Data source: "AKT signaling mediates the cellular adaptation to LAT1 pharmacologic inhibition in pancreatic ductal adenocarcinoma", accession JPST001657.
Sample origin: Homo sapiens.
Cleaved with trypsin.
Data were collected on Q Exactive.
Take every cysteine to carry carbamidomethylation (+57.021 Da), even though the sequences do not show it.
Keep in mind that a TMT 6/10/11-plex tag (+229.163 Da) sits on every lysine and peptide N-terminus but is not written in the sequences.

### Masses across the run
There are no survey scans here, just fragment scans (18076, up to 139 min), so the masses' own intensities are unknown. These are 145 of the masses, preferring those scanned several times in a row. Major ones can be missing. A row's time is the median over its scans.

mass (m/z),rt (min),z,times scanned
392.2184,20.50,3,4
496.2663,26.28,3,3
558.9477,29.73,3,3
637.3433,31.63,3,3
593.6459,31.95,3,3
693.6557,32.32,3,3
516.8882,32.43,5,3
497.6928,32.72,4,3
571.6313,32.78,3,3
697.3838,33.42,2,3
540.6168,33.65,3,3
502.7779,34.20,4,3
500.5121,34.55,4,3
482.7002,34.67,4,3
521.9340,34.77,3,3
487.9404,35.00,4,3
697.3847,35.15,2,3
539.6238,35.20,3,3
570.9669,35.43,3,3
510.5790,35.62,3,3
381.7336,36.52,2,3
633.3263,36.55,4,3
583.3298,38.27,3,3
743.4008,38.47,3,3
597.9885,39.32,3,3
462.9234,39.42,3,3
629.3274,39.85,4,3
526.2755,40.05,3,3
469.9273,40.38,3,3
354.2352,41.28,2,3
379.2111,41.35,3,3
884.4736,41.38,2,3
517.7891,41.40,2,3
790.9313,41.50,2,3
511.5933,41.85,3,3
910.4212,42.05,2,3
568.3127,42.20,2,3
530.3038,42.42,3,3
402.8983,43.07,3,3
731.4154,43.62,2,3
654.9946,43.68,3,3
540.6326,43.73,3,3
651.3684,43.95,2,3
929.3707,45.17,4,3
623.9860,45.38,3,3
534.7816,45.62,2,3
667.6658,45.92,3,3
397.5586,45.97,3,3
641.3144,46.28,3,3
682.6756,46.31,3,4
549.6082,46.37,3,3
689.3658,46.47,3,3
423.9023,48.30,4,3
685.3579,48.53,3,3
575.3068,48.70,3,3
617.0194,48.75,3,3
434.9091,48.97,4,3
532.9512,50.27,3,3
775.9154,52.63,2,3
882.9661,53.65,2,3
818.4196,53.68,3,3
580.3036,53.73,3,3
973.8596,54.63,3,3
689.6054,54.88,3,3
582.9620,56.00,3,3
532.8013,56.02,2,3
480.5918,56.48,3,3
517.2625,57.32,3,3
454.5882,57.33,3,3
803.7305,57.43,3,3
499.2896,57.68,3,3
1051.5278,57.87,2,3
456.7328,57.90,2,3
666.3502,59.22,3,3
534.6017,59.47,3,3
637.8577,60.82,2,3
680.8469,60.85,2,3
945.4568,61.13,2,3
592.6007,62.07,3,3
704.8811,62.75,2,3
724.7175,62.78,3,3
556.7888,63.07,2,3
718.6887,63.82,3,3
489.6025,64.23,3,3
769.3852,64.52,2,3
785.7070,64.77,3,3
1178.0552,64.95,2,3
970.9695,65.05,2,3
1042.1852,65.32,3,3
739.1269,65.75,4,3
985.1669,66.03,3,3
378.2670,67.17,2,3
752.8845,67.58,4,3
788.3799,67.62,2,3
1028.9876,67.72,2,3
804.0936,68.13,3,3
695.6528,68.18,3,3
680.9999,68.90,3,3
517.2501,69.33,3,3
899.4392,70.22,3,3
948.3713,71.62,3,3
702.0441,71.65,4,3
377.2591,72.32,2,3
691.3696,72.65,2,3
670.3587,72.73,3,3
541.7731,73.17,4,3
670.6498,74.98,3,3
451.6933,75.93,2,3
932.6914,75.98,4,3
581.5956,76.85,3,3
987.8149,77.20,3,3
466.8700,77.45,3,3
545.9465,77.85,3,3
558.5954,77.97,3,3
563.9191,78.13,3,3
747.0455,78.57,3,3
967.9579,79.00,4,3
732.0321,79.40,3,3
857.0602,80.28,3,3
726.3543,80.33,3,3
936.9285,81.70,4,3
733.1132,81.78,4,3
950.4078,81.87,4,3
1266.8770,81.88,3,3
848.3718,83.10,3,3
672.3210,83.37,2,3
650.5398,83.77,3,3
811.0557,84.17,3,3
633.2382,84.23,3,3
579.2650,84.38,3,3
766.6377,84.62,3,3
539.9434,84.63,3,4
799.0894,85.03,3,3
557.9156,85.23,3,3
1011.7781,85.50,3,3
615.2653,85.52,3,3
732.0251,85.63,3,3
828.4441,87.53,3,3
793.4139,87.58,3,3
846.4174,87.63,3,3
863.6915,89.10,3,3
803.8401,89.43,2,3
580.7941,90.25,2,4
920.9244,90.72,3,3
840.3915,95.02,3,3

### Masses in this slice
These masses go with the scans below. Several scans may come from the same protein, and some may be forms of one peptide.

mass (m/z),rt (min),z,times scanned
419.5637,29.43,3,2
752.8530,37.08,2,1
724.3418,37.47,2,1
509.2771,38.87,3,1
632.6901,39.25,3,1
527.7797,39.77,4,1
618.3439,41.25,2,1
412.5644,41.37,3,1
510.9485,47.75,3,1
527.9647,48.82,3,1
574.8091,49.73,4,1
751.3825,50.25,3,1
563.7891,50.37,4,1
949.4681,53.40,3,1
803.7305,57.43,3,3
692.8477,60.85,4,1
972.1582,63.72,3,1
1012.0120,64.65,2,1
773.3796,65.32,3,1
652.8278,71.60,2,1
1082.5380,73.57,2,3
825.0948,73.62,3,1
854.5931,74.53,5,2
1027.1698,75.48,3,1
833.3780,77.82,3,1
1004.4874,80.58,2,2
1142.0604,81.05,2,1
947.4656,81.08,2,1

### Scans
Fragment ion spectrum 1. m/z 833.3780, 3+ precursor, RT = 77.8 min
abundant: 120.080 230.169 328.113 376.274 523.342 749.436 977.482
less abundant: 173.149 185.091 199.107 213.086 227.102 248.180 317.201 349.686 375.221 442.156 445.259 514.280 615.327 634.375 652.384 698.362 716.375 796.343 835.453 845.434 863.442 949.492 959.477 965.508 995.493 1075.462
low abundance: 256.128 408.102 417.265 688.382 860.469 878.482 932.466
Fragment ions:
ion	m/z
y1 +K	376.27
y2 +F	523.34
y3 +E	652.38
y4 +P	749.44
y4²⁺	375.22
y5 +E	878.48
y6 +S	965.51
b1 +S	317.20
b2 +Q	445.26
b7	1075.46
y3-H2O	634.38
y5-H2O	860.47
b3-H3PO4	514.28
b4-H3PO4	615.33
b5-H3PO4	716.38
b5-H2O	796.34
b6-H3PO4	863.44
b7-H3PO4	977.48
a2	417.27
internal PD-CO	185.09
internal EP-CO	199.11
internal PD	213.09
internal EP	227.10
internal PDD	328.11
internal NPDD	442.16
imm(F)	120.08
cleaved tag	230.17
Ranking:
- SQS[Phospho]TTFNPDDMSEPEFK (leaning, 80%)
- SQST[Phospho]TFNPDDMSEPEFK (doubtful, 10%)
- SQSTT[Phospho]FNPDDMSEPEFK (doubtful, 5%)
These differ only in where the modification sits.
Protein: Isoform 2 of Liprin-beta-1 (PPFIBP1, Q86W92-2) (or a close relative)

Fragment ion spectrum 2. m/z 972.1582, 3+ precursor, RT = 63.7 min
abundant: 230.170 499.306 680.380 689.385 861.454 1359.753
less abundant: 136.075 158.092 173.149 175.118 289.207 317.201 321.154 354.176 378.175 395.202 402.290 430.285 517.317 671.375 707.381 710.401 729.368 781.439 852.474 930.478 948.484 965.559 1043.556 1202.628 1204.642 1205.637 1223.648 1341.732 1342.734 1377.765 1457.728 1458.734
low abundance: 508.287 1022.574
Fragment ions: no assignments
Ranking: unidentified

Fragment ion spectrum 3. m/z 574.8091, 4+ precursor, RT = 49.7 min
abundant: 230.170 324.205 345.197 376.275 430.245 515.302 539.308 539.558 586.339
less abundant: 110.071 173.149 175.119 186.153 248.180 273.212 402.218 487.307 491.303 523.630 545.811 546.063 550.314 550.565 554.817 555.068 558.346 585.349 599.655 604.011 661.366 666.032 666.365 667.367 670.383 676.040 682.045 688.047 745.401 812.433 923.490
Fragment ions:
ion	m/z
y1 +K	376.28
y2 +D	491.30
y3²⁺ +R	324.21
y5²⁺ +PD	430.25
b1 +D	345.20
b2 +G	402.22
b3 +L	515.30
b4 +A	586.34
b6 +PE	812.43
b7²⁺ +K	585.35
y4-NH3	745.40
b9-H3PO4²⁺	670.38
a3	487.31
a4	558.35
parent-H3PO4⁴⁺	550.31
cleaved tag	230.17
parent-H3PO4⁴⁺ isotope	550.57
Ranking:
- DGLAPEKTS[Phospho]PDRDK (fairly confident, 85%)
- DGLAPEKT[Phospho]SPDRDK (doubtful, 15%)
These differ only in where the modification sits.
Protein: Arginine/serine-rich coiled-coil protein 2 (RSRC2, Q7L4I2)

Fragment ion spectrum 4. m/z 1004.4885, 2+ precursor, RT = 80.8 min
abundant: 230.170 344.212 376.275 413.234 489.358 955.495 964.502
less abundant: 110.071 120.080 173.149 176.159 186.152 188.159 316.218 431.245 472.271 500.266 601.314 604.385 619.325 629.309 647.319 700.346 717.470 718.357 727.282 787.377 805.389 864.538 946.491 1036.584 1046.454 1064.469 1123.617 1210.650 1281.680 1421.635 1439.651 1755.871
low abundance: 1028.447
Fragment ions:
ion	m/z
y1 +K	376.28
y2 +L	489.36
y3 +D	604.39
y4 +L	717.47
y5 +F	864.54
y7 +GD	1036.58
y8 +S	1123.62
y9 +S	1210.65
y10 +A	1281.68
b1 +N	344.21
b2 +S	431.25
b4 +S[Phospho]E	727.28
b2-H2O	413.23
b3-H3PO4	500.27
b4-H3PO4	629.31
b5-H3PO4	700.35
b6-H3PO4	787.38
b9-H3PO4	1046.45
b12-H3PO4	1421.64
a1	316.22
parent-H3PO4²⁺	955.50
imm(F)	120.08
cleaved tag	230.17
Ranking:
- NSS[Phospho]EASSGDFLDLK (fairly confident, 85%)
- NS[Phospho]SEASSGDFLDLK (doubtful, 10%)
These differ only in where the modification sits.
Protein: Jupiter microtubule associated homolog 1 (JPT1, Q9UK76)

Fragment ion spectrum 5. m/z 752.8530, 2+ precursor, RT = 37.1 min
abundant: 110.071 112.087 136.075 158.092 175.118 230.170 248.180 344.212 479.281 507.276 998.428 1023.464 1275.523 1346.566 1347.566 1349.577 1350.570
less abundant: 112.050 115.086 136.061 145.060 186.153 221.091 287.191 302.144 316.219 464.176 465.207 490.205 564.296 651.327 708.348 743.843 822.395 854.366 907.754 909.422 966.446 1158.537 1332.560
Fragment ions:
ion	m/z
y1 +R	175.12
y10	854.37
y12 +GS	998.43
b1 +G	287.19
b2 +G	344.21
b3 +Y	507.28
b4 +G	564.30
b5 +S	651.33
b6 +G	708.35
b8 +GG	822.40
b9 +S	909.42
b10 +G	966.45
b11 +G	1023.46
y1-NH3	158.09
y3-NH3	302.14
y4-NH3	465.21
a2	316.22
a3	479.28
parent-H2O²⁺	743.84
internal GS	145.06
internal GY	221.09
imm(R-NH3)	112.09
imm(Y)	136.08
cleaved tag	230.17
Ranking:
- GGYGSGGGSGGYGSR (confident, 99%)
Protein: Heterogeneous nuclear ribonucleoprotein A3 (HNRNPA3, P51991)

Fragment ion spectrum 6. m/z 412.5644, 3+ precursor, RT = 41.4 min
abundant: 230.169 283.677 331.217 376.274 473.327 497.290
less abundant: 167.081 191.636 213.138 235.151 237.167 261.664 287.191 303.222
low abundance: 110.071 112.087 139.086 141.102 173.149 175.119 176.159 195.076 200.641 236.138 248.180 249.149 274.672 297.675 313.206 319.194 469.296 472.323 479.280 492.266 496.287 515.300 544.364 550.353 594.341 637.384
Fragment ions:
ion	m/z
y1 +K	376.27
y2 +P	473.33
y2²⁺	237.17
y3 +A	544.36
b1 +T	331.22
b3-H3PO4	497.29
b4-H3PO4	594.34
a1	303.22
cleaved tag	230.17
Ranking:
- TPS[Phospho]PAPK (confident, 99%)
Protein: Isoform 2 of 28S rRNA (cytosine-C(5))-methyltransferase (NSUN5, Q96P11-2) (or a close relative)

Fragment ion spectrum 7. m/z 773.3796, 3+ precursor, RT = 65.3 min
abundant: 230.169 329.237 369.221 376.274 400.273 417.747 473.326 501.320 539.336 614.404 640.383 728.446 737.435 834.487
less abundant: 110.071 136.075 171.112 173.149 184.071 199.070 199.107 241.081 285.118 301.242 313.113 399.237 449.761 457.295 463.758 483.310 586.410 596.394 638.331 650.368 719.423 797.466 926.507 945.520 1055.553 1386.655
Fragment ions:
ion	m/z
y1 +K	376.27
y2 +Y	539.34
y3 +T	640.38
y4 +P	737.44
y4²⁺	369.22
y5 +P	834.49
y5²⁺	417.75
b1 +V	329.24
b2 +A	400.27
b3 +T	501.32
b4 +L	614.40
b5 +N	728.45
y4-H2O	719.42
b3-H2O	483.31
b4-H2O	596.39
b6-H3PO4	797.47
b7-H3PO4	926.51
b8-H3PO4	1055.55
b11-H3PO4	1386.66
a1	301.24
a3	473.33
a4	586.41
internal PT-CO	171.11
internal PT	199.11
imm(Y)	136.08
cleaved tag	230.17
Ranking:
- VATLNS[Phospho]EEESDPPTYK (confident, 99%)
Protein: Vigilin (HDLBP, Q00341)

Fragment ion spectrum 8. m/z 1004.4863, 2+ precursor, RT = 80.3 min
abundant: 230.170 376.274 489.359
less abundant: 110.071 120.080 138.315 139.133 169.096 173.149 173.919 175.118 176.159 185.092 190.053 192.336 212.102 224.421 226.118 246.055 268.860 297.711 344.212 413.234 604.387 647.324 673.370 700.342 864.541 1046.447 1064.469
The same precursor as scan 4. A modification may sit on another residue here, which would move the fragments between the two sites. Recurring here: scan 4's b1, y1, y2, y3 and y5.
Fragment ions:
ion	m/z
y1 +K	376.27
y2 +L	489.36
y3 +D	604.39
y5 +FL	864.54
b1 +N	344.21
b2-H3PO4	413.23
b5-H3PO4	700.34
b9-H3PO4	1046.45
imm(F)	120.08
cleaved tag	230.17
Ranking:
- NS[Phospho]SEASSGDFLDLK (leaning, 65%)
- NSSEAS[Phospho]SGDFLDLK (doubtful, 15%)
- NSS[Phospho]EASSGDFLDLK (doubtful, 10%)
- NSSEASS[Phospho]GDFLDLK (doubtful, 10%)
These differ only in where the modification sits.
Protein: Jupiter microtubule associated homolog 1 (JPT1, Q9UK76)

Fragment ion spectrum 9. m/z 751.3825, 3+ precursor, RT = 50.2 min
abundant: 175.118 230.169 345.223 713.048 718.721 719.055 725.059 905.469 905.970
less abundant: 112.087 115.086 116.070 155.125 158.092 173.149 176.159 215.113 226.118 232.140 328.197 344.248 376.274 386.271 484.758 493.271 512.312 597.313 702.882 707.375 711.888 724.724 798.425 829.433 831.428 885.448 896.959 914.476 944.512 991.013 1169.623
Fragment ions:
ion	m/z
y1 +R	175.12
y2 +G	232.14
y3 +L	345.22
y8	831.43
y9 +L	944.51
y11 +PQ	1169.62
b1 +R	386.27
y1-NH3	158.09
y2-NH3	215.11
y3-NH3	328.20
b3-H3PO4	512.31
b6-H3PO4	829.43
b7-H3PO4²⁺	493.27
b13-H3PO4²⁺	798.43
b15-H3PO4²⁺	905.47
parent-H3PO4³⁺	718.72
internal PQ	226.12
imm(R-NH3)	112.09
cleaved tag	230.17
parent-H3PO4³⁺ isotope	719.06
b15-H3PO4²⁺ isotope	905.97
Ranking:
- RGS[Phospho]STERPQLGSQVDLGR (tentative, 50%)
- RGSS[Phospho]TERPQLGSQVDLGR (doubtful, 30%)
- RGSST[Phospho]ERPQLGSQVDLGR (doubtful, 15%)
These differ only in where the modification sits.
Protein: BCL-6 corepressor-like protein 1 (BCORL1, Q5H9F3)

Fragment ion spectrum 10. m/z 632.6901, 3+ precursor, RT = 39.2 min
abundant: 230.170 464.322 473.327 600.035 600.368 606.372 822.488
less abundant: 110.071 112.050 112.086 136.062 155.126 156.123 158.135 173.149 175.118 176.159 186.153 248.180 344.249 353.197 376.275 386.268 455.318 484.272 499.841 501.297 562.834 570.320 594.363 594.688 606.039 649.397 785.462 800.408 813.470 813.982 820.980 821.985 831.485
Fragment ions:
ion	m/z
y1 +K	376.28
y2 +P	473.33
y4²⁺ +PK	464.32
y5²⁺ +A	499.84
b1 +R	386.27
b2 +D	501.30
y2-H2O	455.32
y7-NH3²⁺	606.37
y8-H3PO4²⁺	649.40
b2-NH3	484.27
b3-H3PO4	570.32
b5-H3PO4	800.41
parent-H3PO4³⁺	600.04
imm(R-NH3)	112.09
cleaved tag	230.17
parent-H3PO4³⁺ isotope	600.37
Ranking:
- RDS[Phospho]TEAPKPK (leaning, 80%)
- RDST[Phospho]EAPKPK (doubtful, 20%)
These differ only in where the modification sits.
Protein: Integrator complex subunit 1 (INTS1, Q8N201)

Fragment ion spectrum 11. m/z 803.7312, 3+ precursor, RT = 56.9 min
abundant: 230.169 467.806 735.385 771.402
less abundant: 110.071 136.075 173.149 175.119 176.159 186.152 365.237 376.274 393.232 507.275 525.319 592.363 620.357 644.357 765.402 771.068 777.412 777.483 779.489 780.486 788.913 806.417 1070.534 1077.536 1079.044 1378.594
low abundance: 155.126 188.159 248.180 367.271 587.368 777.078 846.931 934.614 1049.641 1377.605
Fragment ions:
ion	m/z
y1 +K	376.27
y2²⁺ +K	367.27
y4²⁺ +SN	467.81
y5 +D	1049.64
y5²⁺	525.32
b1 +Y	393.23
b2 +N	507.28
b3 +L	620.36
b4 +D	735.39
b5 +A	806.42
y10-H3PO4²⁺	788.91
b10-H3PO4	1377.61
a1	365.24
a3	592.36
parent-H3PO4³⁺	771.07
imm(Y)	136.08
cleaved tag	230.17
parent-H3PO4³⁺ isotope	771.40
Ranking:
- YNLDAS[Phospho]EEEDSNKK (confident, 99%)
Protein: Zinc finger Ran-binding domain-containing protein 2 (ZRANB2, O95218)

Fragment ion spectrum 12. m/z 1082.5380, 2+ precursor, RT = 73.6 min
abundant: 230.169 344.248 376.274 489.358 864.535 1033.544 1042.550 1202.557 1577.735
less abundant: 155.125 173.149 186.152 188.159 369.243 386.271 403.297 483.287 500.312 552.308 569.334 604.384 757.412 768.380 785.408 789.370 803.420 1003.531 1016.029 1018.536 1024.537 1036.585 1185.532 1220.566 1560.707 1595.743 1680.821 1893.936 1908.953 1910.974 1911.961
Relative to scan 4, this peptide measures about 156.10 Da heavier. Shared peaks include that scan's y1, y2, y3, y5 and y7. Shifted by that mass: scan 4's b1 to 500.31 (b2 here).
Fragment ions:
ion	m/z
y1 +K	376.27
y2 +L	489.36
y3 +D	604.38
y5 +FL	864.54
y7 +GD	1036.59
b1 +R	386.27
b2 +N	500.31
y14-H3PO4	1680.82
b2-NH3	483.29
b3-H3PO4	569.33
b5-H3PO4	785.41
b10-H3PO4	1202.56
b13-H3PO4	1577.74
b13-H3PO4²⁺	789.37
parent-H3PO4²⁺	1033.54
cleaved tag	230.17
Ranking:
- RNS[Phospho]SEASSGDFLDLK (fairly confident, 95%)
Protein: Jupiter microtubule associated homolog 1 (JPT1, Q9UK76)

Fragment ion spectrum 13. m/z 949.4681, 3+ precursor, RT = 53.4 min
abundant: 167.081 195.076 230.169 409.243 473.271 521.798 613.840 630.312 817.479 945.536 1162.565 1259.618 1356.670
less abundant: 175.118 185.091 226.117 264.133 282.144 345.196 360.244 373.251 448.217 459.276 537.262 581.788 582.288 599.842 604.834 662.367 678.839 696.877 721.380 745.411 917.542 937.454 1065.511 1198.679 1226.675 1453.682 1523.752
Fragment ions:
ion	m/z
y1 +R	175.12
y5	537.26
y7 +AL	721.38
y9 +SE	937.45
y10 +Q	1065.51
y11 +P	1162.57
y11²⁺	581.79
y12 +P	1259.62
y12²⁺	630.31
y13 +P	1356.67
y13²⁺	678.84
b1 +D	345.20
b3 +KD	817.48
b3²⁺	409.24
b4 +Q	945.54
b4²⁺	473.27
b5²⁺ +P	521.80
b7 +PS	1226.68
b7²⁺	613.84
b8²⁺ +P	662.37
b7-H2O²⁺	604.83
b9-H3PO4²⁺	696.88
a4	917.54
a7	1198.68
internal PS-H2O	167.08
internal PS	185.09
internal QP	226.12
internal PPS-H2O	264.13
internal PPS	282.14
cleaved tag	230.17
y11²⁺ isotope	582.29
Ranking:
- DKDQPPSPS[Phospho]PPPQSEALSSTSR (confident, 99%)
Protein: Vacuolar fusion protein MON1 homolog B (MON1B, Q7L1V2)

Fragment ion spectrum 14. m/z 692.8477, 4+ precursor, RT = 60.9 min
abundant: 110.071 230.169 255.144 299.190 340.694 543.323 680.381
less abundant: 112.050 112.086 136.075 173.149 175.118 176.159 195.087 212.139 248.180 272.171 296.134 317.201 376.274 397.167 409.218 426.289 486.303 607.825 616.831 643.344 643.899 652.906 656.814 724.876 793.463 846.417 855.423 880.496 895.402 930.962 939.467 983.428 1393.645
Fragment ions:
ion	m/z
y1 +R	175.12
y2 +P	272.17
y4 +TL	486.30
y5 +G	543.32
y6 +H	680.38
y6²⁺	340.69
y7 +I	793.46
y8 +S	880.50
b1 +S[Phospho]	397.17
b9²⁺	656.81
b13²⁺	895.40
y2-NH3	255.14
b9-H3PO4²⁺	607.83
b10-H3PO4²⁺	643.34
b11-H3PO4²⁺	724.88
b13-H3PO4²⁺	846.42
b15-H3PO4²⁺	939.47
internal HG	195.09
internal HGT	296.13
internal IHGT	409.22
imm(H)	110.07
imm(R-NH3)	112.09
imm(Y)	136.08
cleaved tag	230.17
Ranking:
- S[Phospho]PLAEHRPDAYQDVSIHGTLPR (confident, 99%)
Protein: Breast cancer anti-estrogen resistance protein 3 (BCAR3, O75815)

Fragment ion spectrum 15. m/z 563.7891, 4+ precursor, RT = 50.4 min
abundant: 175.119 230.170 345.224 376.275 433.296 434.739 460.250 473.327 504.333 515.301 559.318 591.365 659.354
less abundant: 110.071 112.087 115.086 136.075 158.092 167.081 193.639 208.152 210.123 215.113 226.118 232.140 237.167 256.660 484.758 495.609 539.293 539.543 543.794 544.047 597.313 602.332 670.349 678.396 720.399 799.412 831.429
Fragment ions:
ion	m/z
y1 +R	175.12
y2 +G	232.14
y3 +L	345.22
y4 +D	460.25
y5 +V	559.32
y8 +GSQ	831.43
b1²⁺ +R	193.64
y1-NH3	158.09
y2-NH3	215.11
y6-NH3	670.35
b3-H3PO4²⁺	256.66
parent-H3PO4⁴⁺	539.29
imm(R-NH3)	112.09
cleaved tag	230.17
parent-H3PO4⁴⁺ isotope	539.54
Ranking:
- RGS[Phospho]STERPQLGSQVDLGR (leaning, 70%)
- RGSS[Phospho]TERPQLGSQVDLGR (doubtful, 10%)
- RGSST[Phospho]ERPQLGSQVDLGR (doubtful, 5%)
These differ only in where the modification sits.
Protein: BCL-6 corepressor-like protein 1 (BCORL1, Q5H9F3)

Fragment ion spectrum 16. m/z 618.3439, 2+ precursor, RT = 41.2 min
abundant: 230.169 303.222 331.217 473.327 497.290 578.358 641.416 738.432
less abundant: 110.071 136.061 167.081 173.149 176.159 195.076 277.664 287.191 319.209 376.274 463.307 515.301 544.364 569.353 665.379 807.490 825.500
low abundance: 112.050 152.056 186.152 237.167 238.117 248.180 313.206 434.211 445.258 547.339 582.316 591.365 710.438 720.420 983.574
Same neutral mass as scan 6, in a different charge state and at about the same time. Recurring here: scan 6's b1, y1, y2 and y3.
Fragment ions:
ion	m/z
y1 +K	376.27
y2 +P	473.33
y3 +A	544.36
y4 +P	641.42
b1 +T	331.22
y5-H3PO4	710.44
y6-H3PO4	807.49
b3-H3PO4	497.29
b5-H3PO4	665.38
a1	303.22
parent-H3PO4²⁺	569.35
cleaved tag	230.17
Ranking:
- TPS[Phospho]PAPK (fairly confident, 90%)
- T[Phospho]PSPAPK (doubtful, 5%)
These differ only in where the modification sits.
Protein: Isoform 2 of 28S rRNA (cytosine-C(5))-methyltransferase (NSUN5, Q96P11-2) (or a close relative)

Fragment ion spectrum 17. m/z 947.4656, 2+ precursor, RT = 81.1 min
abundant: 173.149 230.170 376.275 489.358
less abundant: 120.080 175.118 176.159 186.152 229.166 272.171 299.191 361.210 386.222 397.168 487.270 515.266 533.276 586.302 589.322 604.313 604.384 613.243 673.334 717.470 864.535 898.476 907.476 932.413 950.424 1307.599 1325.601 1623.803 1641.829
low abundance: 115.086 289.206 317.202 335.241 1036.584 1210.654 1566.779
Relative to scan 4, the neutral mass is about 114.05 Da lighter. Recurring here: scan 4's y1, y2, y3, y4, y5, y7 and y9. Moved by the same mass: that scan's b4 to 613.24 (b3 here).
Fragment ions:
ion	m/z
y1 +K	376.28
y2 +L	489.36
y3 +D	604.38
y4 +L	717.47
y5 +F	864.54
y7 +GD	1036.58
y9 +SS	1210.65
b1 +S[Phospho]	397.17
b3 +SE	613.24
b2-H3PO4	386.22
b3-H3PO4	515.27
b4-H3PO4	586.30
b5-H3PO4	673.33
b8-H3PO4	932.41
b11-H3PO4	1307.60
parent-H3PO4²⁺	898.48
imm(F)	120.08
cleaved tag	230.17
Ranking:
- S[Phospho]SEASSGDFLDLK (leaning, 80%)
- SS[Phospho]EASSGDFLDLK (doubtful, 15%)
These differ only in where the modification sits.
Protein: Jupiter microtubule associated homolog 1 (JPT1, Q9UK76)

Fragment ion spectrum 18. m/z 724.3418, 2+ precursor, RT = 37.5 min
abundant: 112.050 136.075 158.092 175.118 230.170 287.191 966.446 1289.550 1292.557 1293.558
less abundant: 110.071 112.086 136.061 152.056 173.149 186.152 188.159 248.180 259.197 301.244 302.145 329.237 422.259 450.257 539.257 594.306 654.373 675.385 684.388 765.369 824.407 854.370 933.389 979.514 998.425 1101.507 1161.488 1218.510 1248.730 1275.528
Relative to scan 5, the neutral mass is about 57.02 Da lighter. Recurring here: that scan's b1, y1, y10 and y12. Moved by the same mass: that scan's b3 to 450.26 (b2 here), b5 to 594.31 (b4 here), b8 to 765.37 (b7 here), b11 to 966.45 (b10 here).
Fragment ions:
ion	m/z
y1 +R	175.12
y5	539.26
y10	854.37
y12 +GS	998.43
y13 +Y	1161.49
b1 +G	287.19
b2 +Y	450.26
b4 +GS	594.31
b7 +GGG	765.37
b10 +SGG	966.45
y1-NH3	158.09
y3-NH3	302.15
a1	259.20
a2	422.26
imm(R-NH3)	112.09
imm(Y)	136.08
cleaved tag	230.17
Ranking:
- GYGSGGGSGGYGSR (confident, 99%)
Protein: Heterogeneous nuclear ribonucleoprotein A3 (HNRNPA3, P51991)

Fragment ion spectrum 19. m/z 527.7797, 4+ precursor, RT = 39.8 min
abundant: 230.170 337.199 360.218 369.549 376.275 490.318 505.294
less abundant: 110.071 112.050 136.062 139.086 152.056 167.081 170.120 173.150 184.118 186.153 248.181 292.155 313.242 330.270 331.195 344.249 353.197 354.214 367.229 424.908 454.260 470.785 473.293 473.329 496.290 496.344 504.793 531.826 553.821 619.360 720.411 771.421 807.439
Fragment ions:
ion	m/z
y1 +K	376.28
y2 +N	490.32
y3 +E	619.36
y4 +T	720.41
y5 +S	807.44
b1 +H	367.23
b1²⁺	184.12
b2 +S	454.26
b3²⁺ +E	292.16
b4²⁺ +K	470.79
y2-NH3	473.29
b5-H3PO4²⁺	505.29
b6-H3PO4²⁺	553.82
imm(H)	110.07
cleaved tag	230.17
Ranking:
- HSEKS[Phospho]PPSTENK (confident, 99%)
Protein: UPF0547 protein C16orf87 (C16orf87, Q6PH81)

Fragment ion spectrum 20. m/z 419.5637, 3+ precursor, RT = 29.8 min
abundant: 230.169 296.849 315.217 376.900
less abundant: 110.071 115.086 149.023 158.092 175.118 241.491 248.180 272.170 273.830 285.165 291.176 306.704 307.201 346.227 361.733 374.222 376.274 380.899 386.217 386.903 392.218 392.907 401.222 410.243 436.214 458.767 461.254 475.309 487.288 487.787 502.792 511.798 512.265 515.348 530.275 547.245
Fragment ions:
ion	m/z
y1 +K	376.27
y3²⁺ +PR	315.22
b2 +GS	374.22
b3 +S	461.25
y2-NH3	515.35
y3-NH3²⁺	306.70
b4-H3PO4	530.28
b6-H3PO4²⁺	392.22
a2	346.23
parent-H3PO4³⁺	386.90
cleaved tag	230.17
Ranking:
- GSSS[Phospho]PRK (fairly confident, 90%)
Protein: Zinc finger Ran-binding domain-containing protein 2 (ZRANB2, O95218) (or a close relative)

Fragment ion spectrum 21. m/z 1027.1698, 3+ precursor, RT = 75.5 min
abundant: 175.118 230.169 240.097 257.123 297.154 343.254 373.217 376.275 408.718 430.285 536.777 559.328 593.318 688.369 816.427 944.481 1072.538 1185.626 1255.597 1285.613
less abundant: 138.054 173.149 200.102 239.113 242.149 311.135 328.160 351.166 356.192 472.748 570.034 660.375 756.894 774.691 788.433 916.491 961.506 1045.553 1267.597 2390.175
Fragment ions:
ion	m/z
y1 +R	175.12
y3 +PT	373.22
b1 +I	343.25
b2 +S	430.29
b3 +E	559.33
b4 +E	688.37
b5 +Q	816.43
b6 +Q	944.48
b7 +Q	1072.54
b8 +L	1185.63
y3-NH3	356.19
y13-H3PO4	1285.61
a4	660.38
a5	788.43
a6	916.49
internal QA	200.10
internal QL	242.15
internal QQ	257.12
internal PAQ	297.15
internal QQA	328.16
cleaved tag	230.17
Ranking:
- ISEEQQQLQQALAPAQASSNSST[Phospho]PTR (doubtful, 30%)
- ISEEQQQLQQALAPAQAS[Phospho]SNSSTPTR (doubtful, 20%)
- ISEEQQQLQQALAPAQASS[Phospho]NSSTPTR (doubtful, 15%)
- ISEEQQQLQQALAPAQASSNS[Phospho]STPTR (doubtful, 15%)
These differ only in where the modification sits.
Protein: Golgin subfamily A member 4 (GOLGA4, Q13439), if the peptide is right

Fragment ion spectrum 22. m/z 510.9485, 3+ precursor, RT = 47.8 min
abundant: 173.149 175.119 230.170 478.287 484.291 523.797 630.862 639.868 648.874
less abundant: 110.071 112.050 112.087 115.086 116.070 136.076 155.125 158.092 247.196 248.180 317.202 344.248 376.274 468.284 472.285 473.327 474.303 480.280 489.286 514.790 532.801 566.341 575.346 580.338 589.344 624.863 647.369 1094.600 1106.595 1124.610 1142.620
Fragment ions:
ion	m/z
y1 +R	175.12
y4 +SLV	474.30
b1 +S	317.20
y1-NH3	158.09
y6-NH3²⁺	472.29
b5-H3PO4²⁺	480.28
b6-H3PO4²⁺	523.80
b7-H3PO4²⁺	580.34
parent-H3PO4³⁺	478.29
imm(R-NH3)	112.09
cleaved tag	230.17
Ranking:
- SS[Phospho]SKESLVR (tentative, 55%)
- SSS[Phospho]KESLVR (doubtful, 30%)
- SSSKES[Phospho]LVR (doubtful, 10%)
- S[Phospho]SSKESLVR (doubtful, 5%)
These differ only in where the modification sits.
Protein: Golgin subfamily A member 4 (GOLGA4, Q13439)

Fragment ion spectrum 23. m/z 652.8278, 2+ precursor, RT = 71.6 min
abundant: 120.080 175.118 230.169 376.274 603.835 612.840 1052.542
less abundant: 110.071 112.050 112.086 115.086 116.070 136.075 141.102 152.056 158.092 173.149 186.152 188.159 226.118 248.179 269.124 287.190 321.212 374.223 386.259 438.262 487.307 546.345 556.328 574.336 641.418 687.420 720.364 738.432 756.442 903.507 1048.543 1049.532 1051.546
Fragment ions:
ion	m/z
y1 +R	175.12
b1 +G	287.19
b2 +S	374.22
b3 +L	487.31
b4 +S	574.34
b5 +L	687.42
y1-NH3	158.09
y6-H3PO4	720.36
b4-H2O	556.33
b6-H3PO4	756.44
b7-H3PO4	903.51
a4	546.35
parent-H3PO4²⁺	603.84
imm(R-NH3)	112.09
imm(F)	120.08
cleaved tag	230.17
Ranking:
- GSLSLS[Phospho]FER (confident, 99%)
Protein: Receptor-interacting serine/threonine-protein kinase 4 (RIPK4, P57078)

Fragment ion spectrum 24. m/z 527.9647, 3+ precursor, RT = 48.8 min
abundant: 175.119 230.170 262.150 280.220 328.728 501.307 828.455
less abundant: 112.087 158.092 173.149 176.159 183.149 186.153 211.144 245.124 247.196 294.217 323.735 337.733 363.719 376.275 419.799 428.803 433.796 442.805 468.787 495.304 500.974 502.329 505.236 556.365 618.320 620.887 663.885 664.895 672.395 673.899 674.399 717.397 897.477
Fragment ions:
ion	m/z
y1 +R	175.12
y2 +S	262.15
y4 +NE	505.24
y5 +I	618.32
y7 +PI	828.46
b1²⁺ +K	294.22
y1-NH3	158.09
y2-NH3	245.12
y8-H3PO4	897.48
b2-H3PO4²⁺	328.73
b4-H3PO4²⁺	433.80
parent-H3PO4³⁺	495.30
imm(R-NH3)	112.09
cleaved tag	230.17
Ranking:
- KS[Phospho]PIINESR (confident, 99%)
Protein: Serine/threonine-protein kinase PRP4 homolog (PRP4K, Q13523)

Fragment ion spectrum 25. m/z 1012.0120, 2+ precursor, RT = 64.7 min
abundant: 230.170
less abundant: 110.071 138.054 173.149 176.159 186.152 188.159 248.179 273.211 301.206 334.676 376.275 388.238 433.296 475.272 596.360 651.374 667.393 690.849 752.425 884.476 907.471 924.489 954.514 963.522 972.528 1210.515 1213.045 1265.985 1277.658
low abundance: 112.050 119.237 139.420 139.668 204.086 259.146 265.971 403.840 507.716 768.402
Fragment ions:
ion	m/z
y1 +K	376.28
y2 +G	433.30
y3 +Y	596.36
y4 +A	667.39
y6 +QE	924.49
b1 +A	301.21
b2 +S	388.24
b3 +S	475.27
y6-NH3	907.47
a1	273.21
cleaved tag	230.17
Ranking:
- ASSS[Phospho]SGTIVQEAYGK (tentative, 55%)
- ASSSS[Phospho]GTIVQEAYGK (doubtful, 30%)
- ASSSSGT[Phospho]IVQEAYGK (doubtful, 10%)
These differ only in where the modification sits.
Protein: Nesprin-2 (SYNE2, Q8WXH0)

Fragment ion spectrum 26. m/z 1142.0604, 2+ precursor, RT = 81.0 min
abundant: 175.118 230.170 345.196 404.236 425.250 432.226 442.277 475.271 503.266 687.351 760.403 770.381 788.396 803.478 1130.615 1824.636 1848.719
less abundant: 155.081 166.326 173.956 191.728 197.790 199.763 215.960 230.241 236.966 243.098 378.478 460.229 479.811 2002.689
Fragment ions:
ion	m/z
y1 +R	175.12
y4 +PGL	442.28
y7 +FLT	803.48
y10 +PTE	1130.62
b1 +D	345.20
b2 +S	432.23
b3 +A	503.27
b5 +PS	687.35
b6 +T	788.40
y4-NH3	425.25
b6-H2O	770.38
a2	404.24
a3	475.27
a6	760.40
internal PG	155.08
cleaved tag	230.17
Ranking:
- DSAPSTPTS[Phospho]PTEFLTPGLR (fairly confident, 85%)
- DSAPSTPT[Phospho]SPTEFLTPGLR (doubtful, 15%)
These differ only in where the modification sits.
Protein: Sacsin (SACS, Q9NZJ4)

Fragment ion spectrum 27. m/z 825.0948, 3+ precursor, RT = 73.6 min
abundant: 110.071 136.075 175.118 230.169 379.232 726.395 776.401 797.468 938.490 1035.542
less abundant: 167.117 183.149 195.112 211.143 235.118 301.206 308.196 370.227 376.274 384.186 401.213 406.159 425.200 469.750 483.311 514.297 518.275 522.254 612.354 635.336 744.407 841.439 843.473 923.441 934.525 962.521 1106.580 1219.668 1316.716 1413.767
Fragment ions:
ion	m/z
y1 +R	175.12
y3 +PE	401.21
y4 +I	514.30
y7 +PTE	841.44
y8 +P	938.49
y8²⁺	469.75
y9 +P	1035.54
y9²⁺	518.28
y10 +A	1106.58
y11 +I	1219.67
y12 +P	1316.72
y13 +P	1413.77
b1 +A	301.21
b6	923.44
y3-NH3	384.19
b2-H3PO4	370.23
b3-H3PO4	483.31
b4-H3PO4	612.35
b5-H3PO4	726.40
b7-H3PO4	962.52
internal PP-CO	167.12
internal PI-CO	183.15
internal PP	195.11
internal PI	211.14
internal HP	235.12
internal PPI	308.20
internal PPIA	379.23
internal PPTE	425.20
internal PPPTE	522.25
internal PPPTEI	635.34
imm(H)	110.07
cleaved tag	230.17
Ranking:
- AS[Phospho]LENVHPPIAPPPTEIPER (confident, 99%)
Protein: E3 ubiquitin-protein ligase Hakai (CBLL1, Q75N03)

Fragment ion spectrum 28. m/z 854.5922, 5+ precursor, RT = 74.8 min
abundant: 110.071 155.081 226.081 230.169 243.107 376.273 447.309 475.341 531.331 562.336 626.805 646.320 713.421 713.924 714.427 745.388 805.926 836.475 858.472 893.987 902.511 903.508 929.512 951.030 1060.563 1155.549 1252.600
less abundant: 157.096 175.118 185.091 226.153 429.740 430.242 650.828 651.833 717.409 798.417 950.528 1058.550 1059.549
Fragment ions: no assignments
Ranking: unassigned

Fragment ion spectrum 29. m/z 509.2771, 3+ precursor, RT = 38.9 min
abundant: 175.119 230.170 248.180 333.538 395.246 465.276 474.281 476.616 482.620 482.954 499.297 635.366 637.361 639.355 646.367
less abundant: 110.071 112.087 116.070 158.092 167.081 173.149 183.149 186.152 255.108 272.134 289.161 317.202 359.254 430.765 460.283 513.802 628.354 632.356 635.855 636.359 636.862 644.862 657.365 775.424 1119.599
Fragment ions:
ion	m/z
y1 +R	175.12
y2 +N	289.16
y4 +PI	499.30
b1 +S	317.20
b3²⁺ +KD	395.25
b4²⁺ +A	430.77
y1-NH3	158.09
y2-NH3	272.13
y6-H3PO4	639.36
b5-H3PO4²⁺	465.28
b6-H3PO4²⁺	513.80
parent-H3PO4³⁺	476.62
imm(R-NH3)	112.09
cleaved tag	230.17
Ranking:
- SKDAS[Phospho]PINR (confident, 99%)
Protein: Serine/threonine-protein kinase PRP4 homolog (PRP4K, Q13523)

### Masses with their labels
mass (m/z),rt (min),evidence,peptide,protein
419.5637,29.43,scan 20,GSSS[Phospho]PRK,ZRANB2 (or a close relative)
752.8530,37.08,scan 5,GGYGSGGGSGGYGSR,HNRNPA3
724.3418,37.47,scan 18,GYGSGGGSGGYGSR,HNRNPA3
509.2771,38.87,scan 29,SKDAS[Phospho]PINR,PRP4K
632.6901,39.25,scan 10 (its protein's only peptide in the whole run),RDS[Phospho]TEAPKPK (site uncertain),INTS1 (rests on one peptide)
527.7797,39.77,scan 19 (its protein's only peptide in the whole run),HSEKS[Phospho]PPSTENK,C16orf87 (rests on one peptide)
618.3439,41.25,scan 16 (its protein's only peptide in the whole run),TPS[Phospho]PAPK (site uncertain),NSUN5 (or a close relative) (rests on one peptide)
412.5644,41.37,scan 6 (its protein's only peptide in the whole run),TPS[Phospho]PAPK,NSUN5 (or a close relative) (rests on one peptide)
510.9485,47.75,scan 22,SS[Phospho]SKESLVR (site uncertain),GOLGA4
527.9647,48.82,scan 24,KS[Phospho]PIINESR,PRP4K
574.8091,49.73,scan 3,DGLAPEKTS[Phospho]PDRDK (site uncertain),RSRC2
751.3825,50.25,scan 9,RGS[Phospho]STERPQLGSQVDLGR (site uncertain),BCORL1
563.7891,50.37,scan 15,RGS[Phospho]STERPQLGSQVDLGR (site uncertain),BCORL1
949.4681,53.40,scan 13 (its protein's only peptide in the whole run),DKDQPPSPS[Phospho]PPPQSEALSSTSR,MON1B (rests on one peptide)
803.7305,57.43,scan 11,YNLDAS[Phospho]EEEDSNKK,ZRANB2
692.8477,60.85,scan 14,S[Phospho]PLAEHRPDAYQDVSIHGTLPR,BCAR3
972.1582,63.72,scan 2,unlabelled,-
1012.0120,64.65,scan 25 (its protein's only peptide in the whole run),ASSS[Phospho]SGTIVQEAYGK (site uncertain),SYNE2 (rests on one peptide)
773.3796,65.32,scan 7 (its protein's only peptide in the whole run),VATLNS[Phospho]EEESDPPTYK,HDLBP (rests on one peptide)
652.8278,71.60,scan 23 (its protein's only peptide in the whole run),GSLSLS[Phospho]FER,RIPK4 (rests on one peptide)
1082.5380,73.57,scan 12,RNS[Phospho]SEASSGDFLDLK,JPT1
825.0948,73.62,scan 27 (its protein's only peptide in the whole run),AS[Phospho]LENVHPPIAPPPTEIPER,CBLL1 (rests on one peptide)
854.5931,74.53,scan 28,unlabelled,-
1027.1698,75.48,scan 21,ISEEQQQLQQALAPAQASSNSST[Phospho]PTR (only a guess),"GOLGA4, if the peptide is right"
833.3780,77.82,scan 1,SQS[Phospho]TTFNPDDMSEPEFK (site uncertain),PPFIBP1 (or a close relative)
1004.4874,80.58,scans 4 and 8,NSS[Phospho]EASSGDFLDLK (site uncertain),JPT1
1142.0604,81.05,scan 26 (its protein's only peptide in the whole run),DSAPSTPTS[Phospho]PTEFLTPGLR (site uncertain),SACS (rests on one peptide)
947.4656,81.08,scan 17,S[Phospho]SEASSGDFLDLK (site uncertain),JPT1

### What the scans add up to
- Scans 4, 8, 12 and 17: 3 peptides of Jupiter microtubule associated homolog 1 (JPT1, Q9UK76). These scans cover residues 85-99 of its 154 residues.
- Scans 5 and 18: 2 peptides of Heterogeneous nuclear ribonucleoprotein A3 (HNRNPA3, P51991). These scans cover residues 362-376 of its 378 residues.
- Scans 11 and 20: 2 peptides of Zinc finger Ran-binding domain-containing protein 2 (ZRANB2, O95218). These scans cover residues 183-196 and 265-271 of its 330 residues. 1 of the peptides could also come from a close relative.
- Scans 24 and 29: 2 peptides of Serine/threonine-protein kinase PRP4 homolog (PRP4K, Q13523). These scans cover residues 276-284 and 427-435 of its 1007 residues.